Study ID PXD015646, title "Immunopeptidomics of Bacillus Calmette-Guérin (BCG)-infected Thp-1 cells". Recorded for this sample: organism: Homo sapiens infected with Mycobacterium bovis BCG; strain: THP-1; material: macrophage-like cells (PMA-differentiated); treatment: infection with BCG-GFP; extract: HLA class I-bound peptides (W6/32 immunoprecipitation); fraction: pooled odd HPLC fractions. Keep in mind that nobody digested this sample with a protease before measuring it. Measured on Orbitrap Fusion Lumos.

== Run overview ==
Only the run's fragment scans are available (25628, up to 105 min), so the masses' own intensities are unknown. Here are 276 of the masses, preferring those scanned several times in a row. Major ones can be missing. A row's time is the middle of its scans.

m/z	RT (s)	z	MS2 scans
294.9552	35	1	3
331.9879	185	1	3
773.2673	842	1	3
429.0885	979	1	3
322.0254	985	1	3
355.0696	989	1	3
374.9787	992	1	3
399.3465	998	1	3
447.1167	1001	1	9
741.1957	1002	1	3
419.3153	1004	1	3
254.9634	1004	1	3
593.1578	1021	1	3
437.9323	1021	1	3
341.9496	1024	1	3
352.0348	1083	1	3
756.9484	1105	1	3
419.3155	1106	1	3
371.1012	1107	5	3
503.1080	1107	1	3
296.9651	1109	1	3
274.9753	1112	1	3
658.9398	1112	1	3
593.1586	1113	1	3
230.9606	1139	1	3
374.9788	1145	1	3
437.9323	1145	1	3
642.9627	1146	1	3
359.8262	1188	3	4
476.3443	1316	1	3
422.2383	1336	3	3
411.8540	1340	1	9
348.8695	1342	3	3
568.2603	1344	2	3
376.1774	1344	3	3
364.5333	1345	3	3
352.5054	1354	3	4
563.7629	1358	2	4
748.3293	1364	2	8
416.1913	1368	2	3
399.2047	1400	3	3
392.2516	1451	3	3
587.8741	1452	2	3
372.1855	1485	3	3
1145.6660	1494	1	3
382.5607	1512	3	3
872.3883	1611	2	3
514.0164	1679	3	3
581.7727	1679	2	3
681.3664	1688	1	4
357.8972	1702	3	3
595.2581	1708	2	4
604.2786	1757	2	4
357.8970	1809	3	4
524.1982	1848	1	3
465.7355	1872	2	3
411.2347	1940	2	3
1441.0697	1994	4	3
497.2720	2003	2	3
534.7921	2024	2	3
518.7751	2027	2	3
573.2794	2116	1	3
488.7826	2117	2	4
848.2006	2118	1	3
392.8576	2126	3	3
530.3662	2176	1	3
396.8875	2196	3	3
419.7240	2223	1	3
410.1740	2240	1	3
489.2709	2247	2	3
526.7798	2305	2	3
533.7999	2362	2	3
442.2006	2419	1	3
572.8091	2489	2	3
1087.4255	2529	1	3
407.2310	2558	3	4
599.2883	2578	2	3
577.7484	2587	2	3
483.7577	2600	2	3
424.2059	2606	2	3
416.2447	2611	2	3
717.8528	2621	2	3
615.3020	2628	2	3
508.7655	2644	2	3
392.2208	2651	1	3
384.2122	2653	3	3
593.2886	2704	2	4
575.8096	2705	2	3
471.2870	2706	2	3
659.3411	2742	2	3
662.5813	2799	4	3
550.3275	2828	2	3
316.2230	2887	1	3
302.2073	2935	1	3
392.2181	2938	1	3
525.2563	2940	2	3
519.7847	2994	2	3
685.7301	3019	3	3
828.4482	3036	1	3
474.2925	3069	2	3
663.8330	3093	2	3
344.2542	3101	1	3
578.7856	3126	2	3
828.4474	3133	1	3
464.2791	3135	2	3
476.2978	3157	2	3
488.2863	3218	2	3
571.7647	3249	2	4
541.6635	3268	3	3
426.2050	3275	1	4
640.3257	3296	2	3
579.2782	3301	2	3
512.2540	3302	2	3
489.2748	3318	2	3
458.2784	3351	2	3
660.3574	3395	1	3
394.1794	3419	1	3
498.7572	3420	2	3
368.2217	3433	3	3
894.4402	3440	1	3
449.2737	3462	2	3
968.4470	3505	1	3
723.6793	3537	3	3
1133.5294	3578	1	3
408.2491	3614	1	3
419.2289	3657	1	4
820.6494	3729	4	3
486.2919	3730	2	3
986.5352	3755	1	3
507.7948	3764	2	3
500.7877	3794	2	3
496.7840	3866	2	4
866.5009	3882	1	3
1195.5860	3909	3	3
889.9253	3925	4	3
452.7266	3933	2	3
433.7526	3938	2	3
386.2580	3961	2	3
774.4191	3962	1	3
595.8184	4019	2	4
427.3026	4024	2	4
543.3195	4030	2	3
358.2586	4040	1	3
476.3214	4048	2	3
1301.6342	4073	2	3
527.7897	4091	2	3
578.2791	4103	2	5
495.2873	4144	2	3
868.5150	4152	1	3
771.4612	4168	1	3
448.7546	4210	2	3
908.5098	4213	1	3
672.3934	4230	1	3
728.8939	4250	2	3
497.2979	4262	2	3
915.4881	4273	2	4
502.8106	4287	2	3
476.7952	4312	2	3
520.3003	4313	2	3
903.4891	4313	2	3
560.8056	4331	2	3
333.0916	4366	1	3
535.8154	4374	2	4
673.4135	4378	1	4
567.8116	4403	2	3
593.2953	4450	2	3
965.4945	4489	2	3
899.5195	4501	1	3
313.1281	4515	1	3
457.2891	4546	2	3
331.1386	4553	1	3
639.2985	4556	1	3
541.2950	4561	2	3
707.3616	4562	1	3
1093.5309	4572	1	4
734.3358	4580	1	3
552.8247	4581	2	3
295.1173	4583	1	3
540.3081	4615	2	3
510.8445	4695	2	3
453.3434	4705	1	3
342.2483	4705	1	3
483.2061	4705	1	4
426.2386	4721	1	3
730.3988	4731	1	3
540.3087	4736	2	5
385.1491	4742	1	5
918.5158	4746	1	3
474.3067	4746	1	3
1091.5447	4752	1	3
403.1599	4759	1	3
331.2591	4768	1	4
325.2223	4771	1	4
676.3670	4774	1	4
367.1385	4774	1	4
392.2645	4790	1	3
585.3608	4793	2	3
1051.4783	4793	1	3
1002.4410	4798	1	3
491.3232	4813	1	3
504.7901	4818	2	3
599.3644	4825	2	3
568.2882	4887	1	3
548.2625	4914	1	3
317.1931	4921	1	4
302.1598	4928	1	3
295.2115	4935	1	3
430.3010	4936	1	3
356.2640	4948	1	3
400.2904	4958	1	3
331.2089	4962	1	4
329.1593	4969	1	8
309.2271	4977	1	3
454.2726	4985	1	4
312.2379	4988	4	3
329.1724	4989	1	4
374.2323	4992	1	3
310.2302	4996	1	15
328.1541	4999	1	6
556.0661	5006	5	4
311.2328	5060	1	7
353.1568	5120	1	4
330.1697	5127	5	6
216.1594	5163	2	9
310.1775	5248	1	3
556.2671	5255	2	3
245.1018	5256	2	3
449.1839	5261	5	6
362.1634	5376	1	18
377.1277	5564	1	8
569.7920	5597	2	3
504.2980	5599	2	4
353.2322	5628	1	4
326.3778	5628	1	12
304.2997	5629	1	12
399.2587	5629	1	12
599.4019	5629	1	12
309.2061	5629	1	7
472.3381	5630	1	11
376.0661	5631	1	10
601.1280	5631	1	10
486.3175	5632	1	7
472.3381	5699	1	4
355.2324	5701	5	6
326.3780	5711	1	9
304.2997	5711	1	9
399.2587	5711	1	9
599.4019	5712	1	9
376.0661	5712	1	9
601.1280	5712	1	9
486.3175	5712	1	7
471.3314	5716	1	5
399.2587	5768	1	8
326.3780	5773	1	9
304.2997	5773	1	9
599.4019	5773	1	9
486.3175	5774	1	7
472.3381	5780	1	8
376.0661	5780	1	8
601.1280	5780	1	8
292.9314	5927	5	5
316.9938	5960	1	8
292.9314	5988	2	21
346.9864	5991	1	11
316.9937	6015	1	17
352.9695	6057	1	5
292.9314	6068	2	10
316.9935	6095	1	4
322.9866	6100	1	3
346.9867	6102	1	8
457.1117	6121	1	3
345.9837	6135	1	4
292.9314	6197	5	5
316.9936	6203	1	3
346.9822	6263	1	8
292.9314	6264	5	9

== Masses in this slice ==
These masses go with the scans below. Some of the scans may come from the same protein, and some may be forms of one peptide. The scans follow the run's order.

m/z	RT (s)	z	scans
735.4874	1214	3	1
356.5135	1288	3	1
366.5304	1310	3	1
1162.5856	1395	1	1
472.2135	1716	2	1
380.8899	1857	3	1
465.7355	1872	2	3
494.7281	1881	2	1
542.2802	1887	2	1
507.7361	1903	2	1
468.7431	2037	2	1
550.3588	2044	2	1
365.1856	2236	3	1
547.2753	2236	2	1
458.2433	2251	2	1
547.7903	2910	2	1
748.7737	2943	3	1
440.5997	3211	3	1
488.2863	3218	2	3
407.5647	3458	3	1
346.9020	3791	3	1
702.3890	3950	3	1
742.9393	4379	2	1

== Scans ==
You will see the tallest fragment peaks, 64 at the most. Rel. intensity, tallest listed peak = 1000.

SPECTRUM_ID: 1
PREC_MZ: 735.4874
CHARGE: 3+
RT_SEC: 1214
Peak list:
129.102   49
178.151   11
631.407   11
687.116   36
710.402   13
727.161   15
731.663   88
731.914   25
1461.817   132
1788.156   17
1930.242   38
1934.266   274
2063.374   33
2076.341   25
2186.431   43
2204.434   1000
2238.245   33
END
Putative IDs:
  KAAKPKAAKPKAAKAKKAAAKK [0.55]
Assigned peaks: 2204.43 (parent), 1934.27 (y19), 129.10 (y1-H2O), 1930.24 (b20), 2076.34 (y21), 1788.16 (b18), 631.41 (b13^2+)

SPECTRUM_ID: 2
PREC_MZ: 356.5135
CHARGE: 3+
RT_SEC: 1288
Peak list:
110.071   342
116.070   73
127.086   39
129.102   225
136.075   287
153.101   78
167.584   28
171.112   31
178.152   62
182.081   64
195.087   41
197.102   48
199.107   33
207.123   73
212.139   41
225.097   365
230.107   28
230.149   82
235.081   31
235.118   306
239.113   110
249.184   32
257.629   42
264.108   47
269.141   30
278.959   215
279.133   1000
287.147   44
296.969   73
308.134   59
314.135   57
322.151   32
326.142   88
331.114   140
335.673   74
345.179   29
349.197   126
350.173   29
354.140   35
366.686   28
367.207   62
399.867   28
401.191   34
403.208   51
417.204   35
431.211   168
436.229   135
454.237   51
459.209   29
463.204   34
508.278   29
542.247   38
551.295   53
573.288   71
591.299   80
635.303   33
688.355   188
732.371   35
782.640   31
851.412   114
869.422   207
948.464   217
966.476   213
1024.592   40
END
Putative IDs:
  TPHSHTKPY [0.99]
Assigned peaks: 279.13 (y2), 225.10 (int(HS)), 110.07 (immonium H), 235.12 (int(PH)), 136.08 (immonium Y), 948.46 (y8-H2O), 966.48 (y8), 869.42 (y7), 688.36 (int(PHSHTK)), 349.20 (int(HTK-H2O)), 851.41 (y7-H2O), 239.11 (int(HT)), 326.14 (int(SHT)), 230.15 (int(TK)), 207.12 (int(PH-CO)), 182.08 (y1), 367.21 (int(HTK)), 308.13 (int(SHT-H2O)), 454.24 (int(SHTK)), 197.10 (int(HS-CO)), 212.14 (int(TK-H2O)), 542.25 (b5-H2O), 732.37 (y6), 463.20 (int(HSHT)), 199.11 (b2), 322.15 (b6-H2O^2+), 171.11 (a2), 508.28 (y4), 459.21 (int(PHSH)), 366.69 (y6^2+)

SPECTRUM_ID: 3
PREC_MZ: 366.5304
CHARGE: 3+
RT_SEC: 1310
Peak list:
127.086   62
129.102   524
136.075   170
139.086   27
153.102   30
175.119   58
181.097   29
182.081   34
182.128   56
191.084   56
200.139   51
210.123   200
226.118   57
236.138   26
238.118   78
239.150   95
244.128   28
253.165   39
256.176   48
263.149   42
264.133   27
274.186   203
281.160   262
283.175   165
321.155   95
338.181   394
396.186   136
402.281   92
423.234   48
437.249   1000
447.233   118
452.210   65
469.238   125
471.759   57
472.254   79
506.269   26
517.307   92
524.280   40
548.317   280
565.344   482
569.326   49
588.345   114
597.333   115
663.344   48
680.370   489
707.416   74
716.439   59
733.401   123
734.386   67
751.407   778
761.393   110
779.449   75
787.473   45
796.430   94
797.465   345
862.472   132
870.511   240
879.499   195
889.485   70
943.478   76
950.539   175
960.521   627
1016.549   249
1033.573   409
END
Putative IDs:
  M[Oxidation]AKADKVRY [0.99]
Assigned peaks: 437.25 (y3), 751.41 (y6), 680.37 (y5), 565.34 (y4), 338.18 (y2), 548.32 (y4-NH3), 879.50 (y7), 950.54 (y8), 136.08 (immonium Y), 283.18 (y4^2+), 862.47 (y7-NH3), 469.24 (b5-CH4SO), 733.40 (y6-H2O), 597.33 (b6-CH4SO), 321.16 (y2-NH3), 734.39 (y6-NH3), 191.08 (a2), 200.14 (int(AK)), 256.18 (int(VR)), 663.34 (y5-NH3), 182.08 (y1), 244.13 (int(DK))

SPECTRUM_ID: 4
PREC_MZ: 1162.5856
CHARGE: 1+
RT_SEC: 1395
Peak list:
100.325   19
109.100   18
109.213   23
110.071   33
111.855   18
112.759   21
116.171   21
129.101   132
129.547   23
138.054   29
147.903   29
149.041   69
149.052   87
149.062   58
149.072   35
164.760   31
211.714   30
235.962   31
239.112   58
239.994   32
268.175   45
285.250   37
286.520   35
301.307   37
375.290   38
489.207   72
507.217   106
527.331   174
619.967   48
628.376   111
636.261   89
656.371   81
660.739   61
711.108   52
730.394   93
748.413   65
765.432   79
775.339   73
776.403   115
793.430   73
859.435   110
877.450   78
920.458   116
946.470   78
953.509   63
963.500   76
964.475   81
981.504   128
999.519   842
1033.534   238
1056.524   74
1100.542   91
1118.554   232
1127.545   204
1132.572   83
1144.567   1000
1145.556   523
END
Putative IDs:
  ELKREHTSY [0.99]
Assigned peaks: 1144.57 (parent-H2O), 1145.56 (parent-NH3), 1033.53 (y8), 527.33 (b4), 981.50 (b8), 920.46 (y7), 776.40 (b6-NH3), 628.38 (a5), 507.22 (y4), 636.26 (y5), 656.37 (b5), 964.48 (b8-NH3), 765.43 (a6), 877.45 (b7-NH3), 963.50 (b8-H2O), 793.43 (b6), 775.34 (y6-NH3), 489.21 (y4-H2O), 953.51 (a8), 239.11 (int(HT)), 110.07 (immonium H)

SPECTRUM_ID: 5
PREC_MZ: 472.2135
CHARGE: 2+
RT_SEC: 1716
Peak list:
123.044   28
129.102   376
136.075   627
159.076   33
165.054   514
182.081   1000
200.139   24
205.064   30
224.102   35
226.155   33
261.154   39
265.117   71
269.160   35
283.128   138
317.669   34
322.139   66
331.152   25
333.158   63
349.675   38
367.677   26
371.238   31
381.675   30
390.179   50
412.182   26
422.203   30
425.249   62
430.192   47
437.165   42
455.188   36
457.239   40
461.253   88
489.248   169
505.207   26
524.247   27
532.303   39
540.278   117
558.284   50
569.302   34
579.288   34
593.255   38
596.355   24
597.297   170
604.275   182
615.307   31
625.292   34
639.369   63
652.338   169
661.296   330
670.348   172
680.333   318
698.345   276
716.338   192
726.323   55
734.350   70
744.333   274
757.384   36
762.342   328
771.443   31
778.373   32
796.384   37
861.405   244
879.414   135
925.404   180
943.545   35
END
Putative IDs:
  M[Oxidation]GKGVDGTY [0.99]
Assigned peaks: 182.08 (y1), 136.08 (immonium Y), 661.30 (b7), 762.34 (b8), 698.35 (b8-CH4SO), 744.33 (b8-H2O), 604.28 (b6), 597.30 (b7-CH4SO), 489.25 (b5), 283.13 (y2), 540.28 (b6-CH4SO), 461.25 (a5), 265.12 (y2-H2O), 734.35 (a8), 322.14 (y3-H2O), 333.16 (b3), 425.25 (b5-CH4SO), 390.18 (b4), 437.17 (y4-H2O), 593.26 (y6-H2O), 796.38 (y8), 269.16 (b3-CH4SO), 159.08 (int(GT)), 778.37 (y8-H2O), 205.06 (b2), 381.68 (b8^2+), 331.15 (b7^2+)

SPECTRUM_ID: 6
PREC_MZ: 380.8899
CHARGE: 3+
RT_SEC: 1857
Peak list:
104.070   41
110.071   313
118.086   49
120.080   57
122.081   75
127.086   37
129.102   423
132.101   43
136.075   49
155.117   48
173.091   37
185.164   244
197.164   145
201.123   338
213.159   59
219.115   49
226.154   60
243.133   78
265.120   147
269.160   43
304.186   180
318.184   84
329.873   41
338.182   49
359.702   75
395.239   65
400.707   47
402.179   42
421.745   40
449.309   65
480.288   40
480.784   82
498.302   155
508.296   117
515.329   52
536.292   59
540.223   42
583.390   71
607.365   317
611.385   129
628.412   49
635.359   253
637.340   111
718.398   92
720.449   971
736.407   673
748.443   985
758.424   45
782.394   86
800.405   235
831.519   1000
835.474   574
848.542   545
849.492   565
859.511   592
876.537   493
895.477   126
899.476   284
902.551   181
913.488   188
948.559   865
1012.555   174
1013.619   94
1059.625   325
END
Putative IDs:
  KLVERLHM[Oxidation]V [0.99]
Assigned peaks: 948.56 (y8-CH4SO), 736.41 (y6-CH4SO), 859.51 (b7-NH3), 835.47 (y7-CH4SO), 848.54 (a7), 876.54 (b7), 201.12 (y2-CH4SO), 607.37 (y5-CH4SO), 110.07 (immonium H), 899.48 (y7), 800.41 (y6), 1012.56 (y8), 265.12 (y2), 782.39 (y6-H2O), 118.09 (y1), 338.18 (y3-CH4SO), 400.71 (y6^2+), 402.18 (y3)

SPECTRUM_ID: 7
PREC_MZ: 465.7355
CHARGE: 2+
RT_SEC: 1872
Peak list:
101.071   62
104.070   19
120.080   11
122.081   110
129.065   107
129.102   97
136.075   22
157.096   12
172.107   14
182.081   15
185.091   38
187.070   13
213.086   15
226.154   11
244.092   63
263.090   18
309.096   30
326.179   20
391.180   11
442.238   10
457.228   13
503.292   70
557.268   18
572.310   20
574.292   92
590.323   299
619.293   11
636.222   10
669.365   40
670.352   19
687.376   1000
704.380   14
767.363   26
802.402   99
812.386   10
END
Putative IDs:
  GADPSTRNL [0.99]
Assigned peaks: 687.38 (y6), 590.32 (y5), 129.07 (b2), 802.40 (y7), 503.29 (y4), 244.09 (b3), 101.07 (a2), 669.37 (y6-H2O), 185.09 (int(PS)), 572.31 (y5-H2O), 670.35 (y6-NH3), 213.09 (int(DP)), 187.07 (int(AD)), 157.10 (int(PS-CO)), 391.18 (b8-H2O^2+), 442.24 (int(PSTR))

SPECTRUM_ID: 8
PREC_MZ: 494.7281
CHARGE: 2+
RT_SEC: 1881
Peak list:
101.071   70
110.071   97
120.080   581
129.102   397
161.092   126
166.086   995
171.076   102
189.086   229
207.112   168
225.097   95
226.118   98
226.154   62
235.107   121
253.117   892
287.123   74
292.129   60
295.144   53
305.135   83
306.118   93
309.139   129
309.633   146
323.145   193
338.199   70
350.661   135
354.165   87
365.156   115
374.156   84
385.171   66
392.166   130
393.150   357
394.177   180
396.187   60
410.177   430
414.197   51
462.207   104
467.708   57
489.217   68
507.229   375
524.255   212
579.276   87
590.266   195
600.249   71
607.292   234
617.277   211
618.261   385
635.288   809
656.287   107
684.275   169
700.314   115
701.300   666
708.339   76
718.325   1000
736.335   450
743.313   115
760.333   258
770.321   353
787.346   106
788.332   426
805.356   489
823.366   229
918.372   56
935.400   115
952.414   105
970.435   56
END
Putative IDs:
  QGHSPQTSF [0.99]
Assigned peaks: 718.33 (b7-H2O), 166.09 (y1), 253.12 (y2), 635.29 (b6), 120.08 (immonium F), 805.36 (b8-H2O), 736.34 (b7), 410.18 (b4), 618.26 (b6-NH3), 507.23 (b5), 393.15 (b4-NH3), 607.29 (a6), 823.37 (b8), 189.09 (int(TS)), 617.28 (b6-H2O), 323.15 (b3), 309.63 (b6-NH3^2+), 392.17 (b4-H2O), 309.14 (b6-H2O^2+), 161.09 (int(TS-CO)), 235.11 (y2-H2O), 171.08 (int(TS-H2O)), 226.12 (int(PQ)), 110.07 (immonium H), 225.10 (int(HS)), 306.12 (b3-NH3), 579.28 (y5), 354.17 (y3), 305.14 (b3-H2O), 708.34 (a7), 101.07 (a1), 489.22 (b5-H2O), 414.20 (int(SPQT))

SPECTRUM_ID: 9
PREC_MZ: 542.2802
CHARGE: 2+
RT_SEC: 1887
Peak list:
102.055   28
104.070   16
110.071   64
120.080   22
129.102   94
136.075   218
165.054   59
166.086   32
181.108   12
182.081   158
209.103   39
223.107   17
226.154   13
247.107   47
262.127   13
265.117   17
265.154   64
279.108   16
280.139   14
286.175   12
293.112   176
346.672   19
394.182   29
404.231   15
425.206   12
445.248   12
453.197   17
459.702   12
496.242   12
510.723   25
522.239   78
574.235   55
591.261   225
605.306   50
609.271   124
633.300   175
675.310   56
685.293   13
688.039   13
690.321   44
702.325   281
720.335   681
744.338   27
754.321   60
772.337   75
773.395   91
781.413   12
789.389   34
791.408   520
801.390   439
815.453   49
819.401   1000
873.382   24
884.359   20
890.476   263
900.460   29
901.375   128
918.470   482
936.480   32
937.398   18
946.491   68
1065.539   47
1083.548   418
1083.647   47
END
Putative IDs:
  HMRAHSVVF [0.99]
Assigned peaks: 819.40 (b7), 720.34 (b6), 791.41 (a7), 918.47 (b8), 801.39 (b7-H2O), 1083.55 (parent), 702.33 (b6-H2O), 890.48 (a8), 633.30 (b5), 946.49 (y8), 110.07 (immonium H), 265.15 (y2), 605.31 (a5), 815.45 (y7), 209.10 (int(AH)), 166.09 (y1), 900.46 (b8-H2O), 120.08 (immonium F), 286.18 (int(SVV)), 181.11 (int(AH-CO)), 425.21 (b3), 496.24 (b4)

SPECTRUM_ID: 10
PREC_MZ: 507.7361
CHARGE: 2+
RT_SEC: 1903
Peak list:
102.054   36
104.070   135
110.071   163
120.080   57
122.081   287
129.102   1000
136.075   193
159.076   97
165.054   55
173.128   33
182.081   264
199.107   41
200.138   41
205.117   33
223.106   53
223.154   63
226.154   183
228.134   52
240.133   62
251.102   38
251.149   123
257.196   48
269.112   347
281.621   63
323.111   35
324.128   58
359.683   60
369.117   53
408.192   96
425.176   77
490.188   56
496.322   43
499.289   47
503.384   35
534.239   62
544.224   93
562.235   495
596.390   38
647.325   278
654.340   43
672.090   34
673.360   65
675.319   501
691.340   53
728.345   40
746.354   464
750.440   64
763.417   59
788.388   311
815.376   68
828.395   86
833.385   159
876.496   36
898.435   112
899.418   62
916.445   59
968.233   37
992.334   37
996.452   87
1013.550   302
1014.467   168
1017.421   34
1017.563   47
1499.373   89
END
Putative IDs:
  DAHTHLASY [0.99]
Assigned peaks: 675.32 (b6), 562.24 (b5), 746.35 (b7), 269.11 (y2), 647.33 (a6), 182.08 (y1), 136.08 (immonium Y), 110.07 (immonium H), 833.39 (b8), 251.15 (int(HL)), 159.08 (a2), 408.19 (b8-H2O^2+), 544.22 (b5-H2O), 828.40 (y7), 425.18 (b4), 815.38 (b8-H2O), 223.15 (int(HL-CO)), 281.62 (b5^2+), 534.24 (a5), 324.13 (b3), 691.34 (y6), 728.35 (b7-H2O), 251.10 (y2-H2O)

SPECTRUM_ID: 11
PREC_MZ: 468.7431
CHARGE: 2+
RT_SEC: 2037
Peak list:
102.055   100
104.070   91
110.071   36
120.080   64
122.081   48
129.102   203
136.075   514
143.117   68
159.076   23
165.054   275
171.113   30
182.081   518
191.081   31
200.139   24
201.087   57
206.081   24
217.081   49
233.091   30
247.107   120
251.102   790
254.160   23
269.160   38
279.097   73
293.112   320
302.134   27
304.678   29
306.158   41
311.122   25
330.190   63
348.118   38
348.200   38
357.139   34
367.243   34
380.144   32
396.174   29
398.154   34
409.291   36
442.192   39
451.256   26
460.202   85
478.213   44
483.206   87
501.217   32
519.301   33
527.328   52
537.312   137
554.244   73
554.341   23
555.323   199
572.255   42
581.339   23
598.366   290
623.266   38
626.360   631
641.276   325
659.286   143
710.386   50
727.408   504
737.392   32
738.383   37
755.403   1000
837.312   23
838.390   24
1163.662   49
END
Putative IDs:
  RPISTAEY [0.99]
Assigned peaks: 755.40 (b7), 626.36 (b6), 182.08 (y1), 136.08 (immonium Y), 727.41 (a7), 293.11 (y2-H2O), 598.37 (a6), 555.32 (b5), 537.31 (b5-H2O), 102.06 (immonium E), 483.21 (y4), 201.09 (int(AE)), 527.33 (a5), 269.16 (b5-H2O^2+), 367.24 (b3), 737.39 (b7-H2O), 304.68 (b6-H2O^2+), 302.13 (int(TAE)), 311.12 (y2), 254.16 (b2)

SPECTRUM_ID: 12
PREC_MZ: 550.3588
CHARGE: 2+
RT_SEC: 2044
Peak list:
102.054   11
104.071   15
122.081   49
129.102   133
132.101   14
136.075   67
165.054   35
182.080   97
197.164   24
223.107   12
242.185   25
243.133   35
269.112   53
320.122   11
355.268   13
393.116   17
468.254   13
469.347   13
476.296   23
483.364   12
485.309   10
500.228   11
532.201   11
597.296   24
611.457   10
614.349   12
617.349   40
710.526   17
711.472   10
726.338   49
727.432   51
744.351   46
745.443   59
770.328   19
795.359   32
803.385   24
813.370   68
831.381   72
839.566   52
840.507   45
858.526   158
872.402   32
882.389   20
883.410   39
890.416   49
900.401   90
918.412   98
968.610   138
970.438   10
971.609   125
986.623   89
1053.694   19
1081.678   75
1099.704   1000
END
Putative IDs:
  KLLKKVEEL [0.99]
Assigned peaks: 1099.70 (parent), 858.53 (y7), 968.61 (b8), 971.61 (y8), 745.44 (y6), 839.57 (b7), 727.43 (y6-H2O), 617.35 (y5), 243.13 (y2-H2O), 242.19 (b2), 476.30 (b8-NH3^2+), 710.53 (b6), 132.10 (y1), 355.27 (b3), 469.35 (int(LKKV)), 483.36 (b4), 102.05 (immonium E), 611.46 (b5), 485.31 (int(KKVE))

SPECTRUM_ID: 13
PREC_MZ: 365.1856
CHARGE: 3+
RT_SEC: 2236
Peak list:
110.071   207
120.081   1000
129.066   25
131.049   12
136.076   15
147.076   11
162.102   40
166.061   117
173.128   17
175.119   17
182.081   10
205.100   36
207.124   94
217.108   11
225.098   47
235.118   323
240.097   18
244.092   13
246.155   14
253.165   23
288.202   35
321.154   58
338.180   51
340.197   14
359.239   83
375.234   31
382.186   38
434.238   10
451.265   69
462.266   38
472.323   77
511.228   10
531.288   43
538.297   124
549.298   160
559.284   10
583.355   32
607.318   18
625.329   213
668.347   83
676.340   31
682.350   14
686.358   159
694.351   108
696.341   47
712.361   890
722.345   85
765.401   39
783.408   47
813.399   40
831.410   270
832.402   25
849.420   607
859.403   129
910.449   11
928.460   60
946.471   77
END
Putative IDs:
  FPHSSSLRY [0.99]
Assigned peaks: 120.08 (immonium F), 712.36 (y6), 849.42 (y7), 235.12 (int(PH)), 831.41 (y7-H2O), 625.33 (y5), 110.07 (immonium H), 538.30 (y4), 694.35 (y6-H2O), 207.12 (int(PH-CO)), 946.47 (y8), 451.27 (y3), 928.46 (y8-H2O), 321.15 (y2-NH3), 338.18 (y2), 225.10 (int(HS)), 382.19 (b3), 607.32 (y5-H2O), 136.08 (immonium Y), 182.08 (y1), 434.24 (y3-NH3)

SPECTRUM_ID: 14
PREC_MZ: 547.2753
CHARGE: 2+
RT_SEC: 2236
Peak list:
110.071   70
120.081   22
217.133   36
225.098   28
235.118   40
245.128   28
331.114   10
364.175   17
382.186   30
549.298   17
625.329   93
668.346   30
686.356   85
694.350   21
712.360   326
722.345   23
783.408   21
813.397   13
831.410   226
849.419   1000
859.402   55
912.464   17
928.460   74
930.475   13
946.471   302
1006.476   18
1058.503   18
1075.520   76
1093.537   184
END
Same neutral mass as scan 13, in a different charge state and at about the same time. The peaks in common include scan 13's b3, y5, y6, y7 and y8.
Putative IDs:
  FPHSSSLRY [0.99]
Assigned peaks: 849.42 (y7), 712.36 (y6), 946.47 (y8), 831.41 (y7-H2O), 1093.54 (parent), 625.33 (y5), 928.46 (y8-H2O), 110.07 (immonium H), 235.12 (int(PH)), 217.13 (a2), 382.19 (b3), 225.10 (int(HS)), 245.13 (b2), 120.08 (immonium F), 694.35 (y6-H2O), 364.18 (b3-H2O), 912.46 (b8)

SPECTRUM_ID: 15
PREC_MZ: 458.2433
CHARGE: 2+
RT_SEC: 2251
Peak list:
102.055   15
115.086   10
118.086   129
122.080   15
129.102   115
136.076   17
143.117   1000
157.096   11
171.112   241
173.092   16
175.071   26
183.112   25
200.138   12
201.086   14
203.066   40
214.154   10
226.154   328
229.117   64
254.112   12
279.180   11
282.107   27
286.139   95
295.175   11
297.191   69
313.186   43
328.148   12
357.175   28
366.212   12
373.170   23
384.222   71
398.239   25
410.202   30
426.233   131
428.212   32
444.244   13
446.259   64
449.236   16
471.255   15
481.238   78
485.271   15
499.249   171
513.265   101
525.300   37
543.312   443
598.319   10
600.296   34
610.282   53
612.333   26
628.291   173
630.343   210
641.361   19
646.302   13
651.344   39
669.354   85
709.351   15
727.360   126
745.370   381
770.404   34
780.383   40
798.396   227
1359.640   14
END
Putative IDs:
  GLDSPKAEV [0.99]
Assigned peaks: 143.12 (a2), 543.31 (y5), 745.37 (y7), 226.15 (int(PK)), 171.11 (b2), 798.40 (b8), 630.34 (y6), 426.23 (int(PKAE)), 118.09 (y1), 727.36 (y7-H2O), 286.14 (b3), 669.35 (b7), 384.22 (int(SPKA)), 297.19 (int(PKA)), 446.26 (y4), 229.12 (y2-H2O), 313.19 (int(SPK)), 203.07 (int(DS)), 780.38 (b8-H2O), 651.34 (b7-H2O), 525.30 (y5-H2O), 770.40 (a8), 428.21 (int(DSPK)), 175.07 (int(DS-CO)), 612.33 (y6-H2O), 373.17 (b4), 641.36 (a7), 449.24 (parent-H2O^2+), 173.09 (int(AE-CO)), 102.06 (immonium E), 201.09 (int(AE)), 200.14 (int(KA)), 295.18 (int(SPK-H2O)), 598.32 (b6)

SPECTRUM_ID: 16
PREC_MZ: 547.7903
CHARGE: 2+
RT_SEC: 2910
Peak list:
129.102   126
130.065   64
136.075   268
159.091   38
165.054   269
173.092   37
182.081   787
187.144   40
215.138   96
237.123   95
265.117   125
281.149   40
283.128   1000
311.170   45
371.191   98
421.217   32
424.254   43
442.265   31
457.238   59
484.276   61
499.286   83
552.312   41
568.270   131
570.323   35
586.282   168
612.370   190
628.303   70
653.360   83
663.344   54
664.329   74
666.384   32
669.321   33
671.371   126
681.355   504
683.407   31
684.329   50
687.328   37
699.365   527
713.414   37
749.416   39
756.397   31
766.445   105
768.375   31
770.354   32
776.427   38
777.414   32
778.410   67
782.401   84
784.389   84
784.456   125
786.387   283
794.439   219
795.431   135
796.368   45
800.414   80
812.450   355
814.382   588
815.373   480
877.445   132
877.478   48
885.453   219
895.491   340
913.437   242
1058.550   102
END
Putative IDs:
  EAKQELITY [0.99]
Assigned peaks: 283.13 (y2), 182.08 (y1), 699.37 (b6), 681.36 (b6-H2O), 812.45 (b7), 895.49 (b8-H2O), 136.08 (immonium Y), 794.44 (b7-H2O), 586.28 (b5), 568.27 (b5-H2O), 671.37 (a6), 265.12 (y2-H2O), 784.46 (a7), 371.19 (int(QEL)), 215.14 (int(IT)), 499.29 (int(KQEL)), 484.28 (int(QELI)), 457.24 (b4), 311.17 (b3-H2O), 187.14 (int(IT-CO)), 173.09 (a2)

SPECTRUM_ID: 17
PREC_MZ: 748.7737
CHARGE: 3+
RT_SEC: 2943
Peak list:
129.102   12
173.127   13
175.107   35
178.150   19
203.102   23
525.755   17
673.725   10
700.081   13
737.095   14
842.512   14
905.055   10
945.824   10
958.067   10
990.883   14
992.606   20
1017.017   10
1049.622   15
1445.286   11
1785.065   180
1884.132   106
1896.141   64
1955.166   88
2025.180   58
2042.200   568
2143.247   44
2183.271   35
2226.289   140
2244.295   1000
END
Putative IDs:
  TTSAVTVKSAIRRLKELKDQ [0.90]
Assigned peaks: 2244.30 (parent), 2042.20 (y18), 1785.07 (y15), 1884.13 (y16), 1955.17 (y17), 2025.18 (y18-NH3), 2143.25 (y19), 175.11 (a2), 203.10 (b2), 1049.62 (b19^2+), 842.51 (y14^2+)

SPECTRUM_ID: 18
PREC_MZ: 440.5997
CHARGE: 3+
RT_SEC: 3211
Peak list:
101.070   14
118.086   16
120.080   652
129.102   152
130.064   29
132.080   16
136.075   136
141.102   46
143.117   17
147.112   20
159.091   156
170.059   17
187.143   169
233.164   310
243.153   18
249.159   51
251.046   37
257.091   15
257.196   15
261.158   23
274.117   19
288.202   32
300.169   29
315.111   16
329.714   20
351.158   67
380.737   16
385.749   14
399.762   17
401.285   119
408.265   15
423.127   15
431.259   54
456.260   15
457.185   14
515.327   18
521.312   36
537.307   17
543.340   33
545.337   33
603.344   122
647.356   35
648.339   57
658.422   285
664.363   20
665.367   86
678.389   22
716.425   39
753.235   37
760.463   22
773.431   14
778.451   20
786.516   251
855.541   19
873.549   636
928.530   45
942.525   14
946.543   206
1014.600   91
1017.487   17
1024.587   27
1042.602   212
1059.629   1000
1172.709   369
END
Putative IDs:
  FLWSKKELRL [0.99]
Assigned peaks: 1059.63 (y8), 120.08 (immonium F), 873.55 (y7), 1172.71 (y9), 233.16 (a2), 658.42 (y5), 786.52 (y6), 1042.60 (y8-NH3), 159.09 (immonium W), 401.29 (y3), 521.31 (y8-H2O^2+), 288.20 (y2), 300.17 (int(LW)), 261.16 (b2), 329.71 (y5^2+), 274.12 (int(WS)), 855.54 (y7-H2O), 257.20 (int(KK)), 773.43 (b6-NH3)

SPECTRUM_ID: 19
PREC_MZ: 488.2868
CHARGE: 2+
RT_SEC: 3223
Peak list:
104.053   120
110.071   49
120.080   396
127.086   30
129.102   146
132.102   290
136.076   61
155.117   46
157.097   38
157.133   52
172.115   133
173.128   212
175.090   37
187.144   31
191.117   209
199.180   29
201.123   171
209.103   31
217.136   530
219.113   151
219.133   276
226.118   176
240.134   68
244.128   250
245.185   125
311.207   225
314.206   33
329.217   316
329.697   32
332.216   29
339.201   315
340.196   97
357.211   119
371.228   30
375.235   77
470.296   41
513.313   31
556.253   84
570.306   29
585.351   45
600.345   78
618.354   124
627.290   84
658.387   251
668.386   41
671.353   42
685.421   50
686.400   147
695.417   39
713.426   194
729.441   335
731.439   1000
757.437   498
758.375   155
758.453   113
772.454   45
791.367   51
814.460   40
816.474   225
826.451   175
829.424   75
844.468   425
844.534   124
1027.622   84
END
Putative IDs:
  MIIRATASL [0.99]
Assigned peaks: 731.44 (y7), 217.14 (a2), 757.44 (b7), 844.47 (b8), 729.44 (a7), 132.10 (y1), 219.13 (y2), 244.13 (int(ATA)), 816.47 (a8), 713.43 (y7-H2O), 226.12 (int(ATA-H2O)), 826.45 (b8-H2O), 201.12 (y2-H2O), 686.40 (b6), 618.35 (y6), 104.05 (immonium M), 600.35 (y6-H2O), 585.35 (b5), 668.39 (b6-H2O)
Apparently also in the isolation window: FASTMVHAL (2+, m/z 488.75): 219.11 (b2), 340.20 (y3), 570.31 (y5), 671.35 (y6), 829.42 (y8)

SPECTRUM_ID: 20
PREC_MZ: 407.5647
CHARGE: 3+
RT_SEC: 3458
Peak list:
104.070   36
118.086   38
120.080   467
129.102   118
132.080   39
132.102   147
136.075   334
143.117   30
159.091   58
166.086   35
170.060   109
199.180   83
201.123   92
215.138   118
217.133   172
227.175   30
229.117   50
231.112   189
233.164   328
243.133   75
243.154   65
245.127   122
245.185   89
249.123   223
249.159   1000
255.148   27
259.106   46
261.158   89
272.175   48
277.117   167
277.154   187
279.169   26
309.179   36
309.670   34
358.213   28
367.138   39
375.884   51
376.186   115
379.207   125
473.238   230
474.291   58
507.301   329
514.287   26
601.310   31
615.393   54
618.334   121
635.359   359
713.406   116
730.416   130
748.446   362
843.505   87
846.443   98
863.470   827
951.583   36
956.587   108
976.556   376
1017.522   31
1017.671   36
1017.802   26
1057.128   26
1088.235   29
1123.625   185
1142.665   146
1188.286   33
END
Putative IDs:
  PFLDIQKRFG [0.99]
Assigned peaks: 863.47 (y7), 120.08 (immonium F), 976.56 (y8), 748.45 (y6), 635.36 (y5), 507.30 (y4), 233.16 (int(FL-CO)), 473.24 (b4), 1123.63 (y9), 217.13 (a2), 379.21 (y3), 245.13 (b2), 618.33 (y5-NH3), 376.19 (int(FLD)), 846.44 (y7-NH3), 201.12 (int(LD-CO)), 261.16 (int(FL)), 229.12 (int(LD)), 309.67 (y5-NH3^2+), 358.21 (b3)

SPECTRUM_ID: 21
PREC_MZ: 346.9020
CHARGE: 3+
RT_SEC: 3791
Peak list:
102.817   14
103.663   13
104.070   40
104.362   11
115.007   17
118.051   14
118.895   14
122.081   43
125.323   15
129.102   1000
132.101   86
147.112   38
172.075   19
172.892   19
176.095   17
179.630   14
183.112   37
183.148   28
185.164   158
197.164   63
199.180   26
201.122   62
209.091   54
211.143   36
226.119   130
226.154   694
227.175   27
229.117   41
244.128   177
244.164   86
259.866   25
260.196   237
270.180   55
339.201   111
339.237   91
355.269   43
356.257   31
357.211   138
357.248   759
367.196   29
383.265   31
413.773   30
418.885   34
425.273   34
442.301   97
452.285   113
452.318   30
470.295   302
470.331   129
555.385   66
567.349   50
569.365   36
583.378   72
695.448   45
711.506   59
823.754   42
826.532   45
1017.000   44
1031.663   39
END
Putative IDs:
  VLDKLLPKL [0.98]
Assigned peaks: 357.25 (y3), 470.30 (int(LDKL)), 260.20 (y2), 185.16 (a2), 357.21 (int(LDK)), 470.33 (y4), 339.24 (y3-H2O), 132.10 (y1), 711.51 (y6), 826.53 (y7), 355.27 (int(KLL)), 569.37 (b5), 356.26 (y6^2+), 413.77 (y7^2+), 452.32 (y4-H2O)

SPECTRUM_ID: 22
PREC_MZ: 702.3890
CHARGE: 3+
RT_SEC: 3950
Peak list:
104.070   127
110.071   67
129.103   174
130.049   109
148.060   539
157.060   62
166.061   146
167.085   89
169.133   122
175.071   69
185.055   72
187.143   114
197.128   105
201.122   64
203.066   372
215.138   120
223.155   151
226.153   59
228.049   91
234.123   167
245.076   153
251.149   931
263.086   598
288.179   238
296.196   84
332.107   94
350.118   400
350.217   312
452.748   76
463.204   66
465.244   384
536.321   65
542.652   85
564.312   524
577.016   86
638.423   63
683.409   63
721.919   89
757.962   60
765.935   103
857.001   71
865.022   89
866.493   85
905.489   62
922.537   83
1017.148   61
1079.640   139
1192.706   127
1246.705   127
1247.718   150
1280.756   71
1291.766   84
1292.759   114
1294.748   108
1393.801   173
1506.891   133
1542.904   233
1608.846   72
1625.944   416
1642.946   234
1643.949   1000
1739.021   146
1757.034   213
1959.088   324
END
Putative IDs:
  LHVDVPKDLTKPVVTISDE [0.99]
Assigned peaks: 251.15 (b2), 263.09 (y2), 148.06 (y1), 564.31 (b5), 350.12 (y3), 465.24 (b4), 203.07 (int(SD)), 350.22 (b3), 1642.95 (b15), 245.08 (y2-H2O), 223.16 (a2), 1247.72 (b11 iso1), 1246.71 (b11), 169.13 (int(VP-CO)), 215.14 (int(LT)), 187.14 (int(LT-CO)), 130.05 (y1-H2O), 197.13 (int(VP)), 332.11 (y3-H2O), 721.92 (b13^2+), 296.20 (int(PVV)), 452.75 (b8^2+), 185.06 (int(SD-H2O)), 175.07 (int(SD-CO)), 110.07 (immonium H), 463.20 (y4), 201.12 (int(VT)), 683.41 (int(PKDLTK)), 226.15 (int(PK))

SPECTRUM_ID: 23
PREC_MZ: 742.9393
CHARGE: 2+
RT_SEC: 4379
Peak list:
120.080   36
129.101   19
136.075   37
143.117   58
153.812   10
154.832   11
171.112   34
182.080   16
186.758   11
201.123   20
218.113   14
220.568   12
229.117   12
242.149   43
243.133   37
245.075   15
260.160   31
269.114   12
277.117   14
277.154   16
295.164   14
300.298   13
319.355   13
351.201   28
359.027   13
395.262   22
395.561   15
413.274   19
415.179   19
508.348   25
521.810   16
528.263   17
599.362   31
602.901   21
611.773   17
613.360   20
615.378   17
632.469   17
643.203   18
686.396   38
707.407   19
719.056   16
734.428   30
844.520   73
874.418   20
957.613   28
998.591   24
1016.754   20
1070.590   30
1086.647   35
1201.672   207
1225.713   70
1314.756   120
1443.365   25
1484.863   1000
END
Putative IDs:
  GLIDEITKKNIQL [0.99]
Assigned peaks: 1484.86 (parent), 1201.67 (y10), 1314.76 (y11), 844.52 (y7), 1225.71 (b11), 143.12 (a2), 242.15 (y2-H2O), 243.13 (y2-NH3), 1086.65 (y9), 171.11 (b2), 260.16 (y2), 734.43 (parent-NH3^2+), 957.61 (y8), 998.59 (b9), 613.36 (b11^2+), 615.38 (y5), 528.26 (b5)

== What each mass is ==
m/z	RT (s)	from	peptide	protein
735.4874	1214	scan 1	KAAKPKAAKPKAAKAKKAAAKK (uncertain)	H1-5, if the peptide is right
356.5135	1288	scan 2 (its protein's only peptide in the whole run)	TPHSHTKPY	RPL18 (rests on one peptide)
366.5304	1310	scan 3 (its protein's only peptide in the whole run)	M[Oxidation]AKADKVRY	HMGB3 (rests on one peptide)
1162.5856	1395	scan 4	ELKREHTSY	SMC2
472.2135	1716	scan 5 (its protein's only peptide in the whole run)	M[Oxidation]GKGVDGTY	NSD1 (rests on one peptide)
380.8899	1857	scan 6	KLVERLHM[Oxidation]V	SMARCA5
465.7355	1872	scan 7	GADPSTRNL	NFKBIZ
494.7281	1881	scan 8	QGHSPQTSF	FRMD4B
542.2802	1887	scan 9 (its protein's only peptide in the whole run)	HMRAHSVVF	ZNF516 (rests on one peptide)
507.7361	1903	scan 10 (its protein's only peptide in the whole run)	DAHTHLASY	WDR81 (rests on one peptide)
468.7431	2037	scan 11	RPISTAEY	AOC1
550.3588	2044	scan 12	KLLKKVEEL	FRMD4B
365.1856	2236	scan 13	FPHSSSLRY	ZNF440
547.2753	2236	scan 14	FPHSSSLRY	ZNF440
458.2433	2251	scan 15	GLDSPKAEV	RNF130
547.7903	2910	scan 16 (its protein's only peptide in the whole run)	EAKQELITY	RBM6 (rests on one peptide)
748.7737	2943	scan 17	TTSAVTVKSAIRRLKELKDQ	RPL37A
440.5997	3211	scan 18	FLWSKKELRL	AOC1
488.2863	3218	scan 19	MIIRATASL	RNF130
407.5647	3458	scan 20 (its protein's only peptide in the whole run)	PFLDIQKRFG	NDUFS5 (rests on one peptide)
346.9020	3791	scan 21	VLDKLLPKL	SMARCA5
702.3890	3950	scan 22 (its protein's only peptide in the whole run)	LHVDVPKDLTKPVVTISDE	MRPS10 (rests on one peptide)
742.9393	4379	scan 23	GLIDEITKKNIQL	NMI

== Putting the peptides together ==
- Scans 6 and 21: 2 peptides of SWI/SNF-related matrix-associated actin-dependent regulator of chromatin subfamily A member 5 (SMARCA5, O60264, Homo sapiens). These scans cover residues 379-387 and 487-495 of its 1052 residues.
- Scans 8 and 12: 2 peptides of FERM domain-containing protein 4B (FRMD4B, Q9Y2L6, Homo sapiens). These scans cover residues 440-448 and 912-920 of its 1034 residues.
- Scans 11 and 18: 2 peptides of Diamine oxidase [copper-containing] (AOC1, P19801, Homo sapiens). These scans cover residues 47-56 and 141-148 of its 751 residues.
- Scans 15 and 19: 2 peptides of E3 ubiquitin-protein ligase RNF130 (RNF130, Q86XS8, Homo sapiens). These scans cover residues 62-70 and 403-411 of its 419 residues.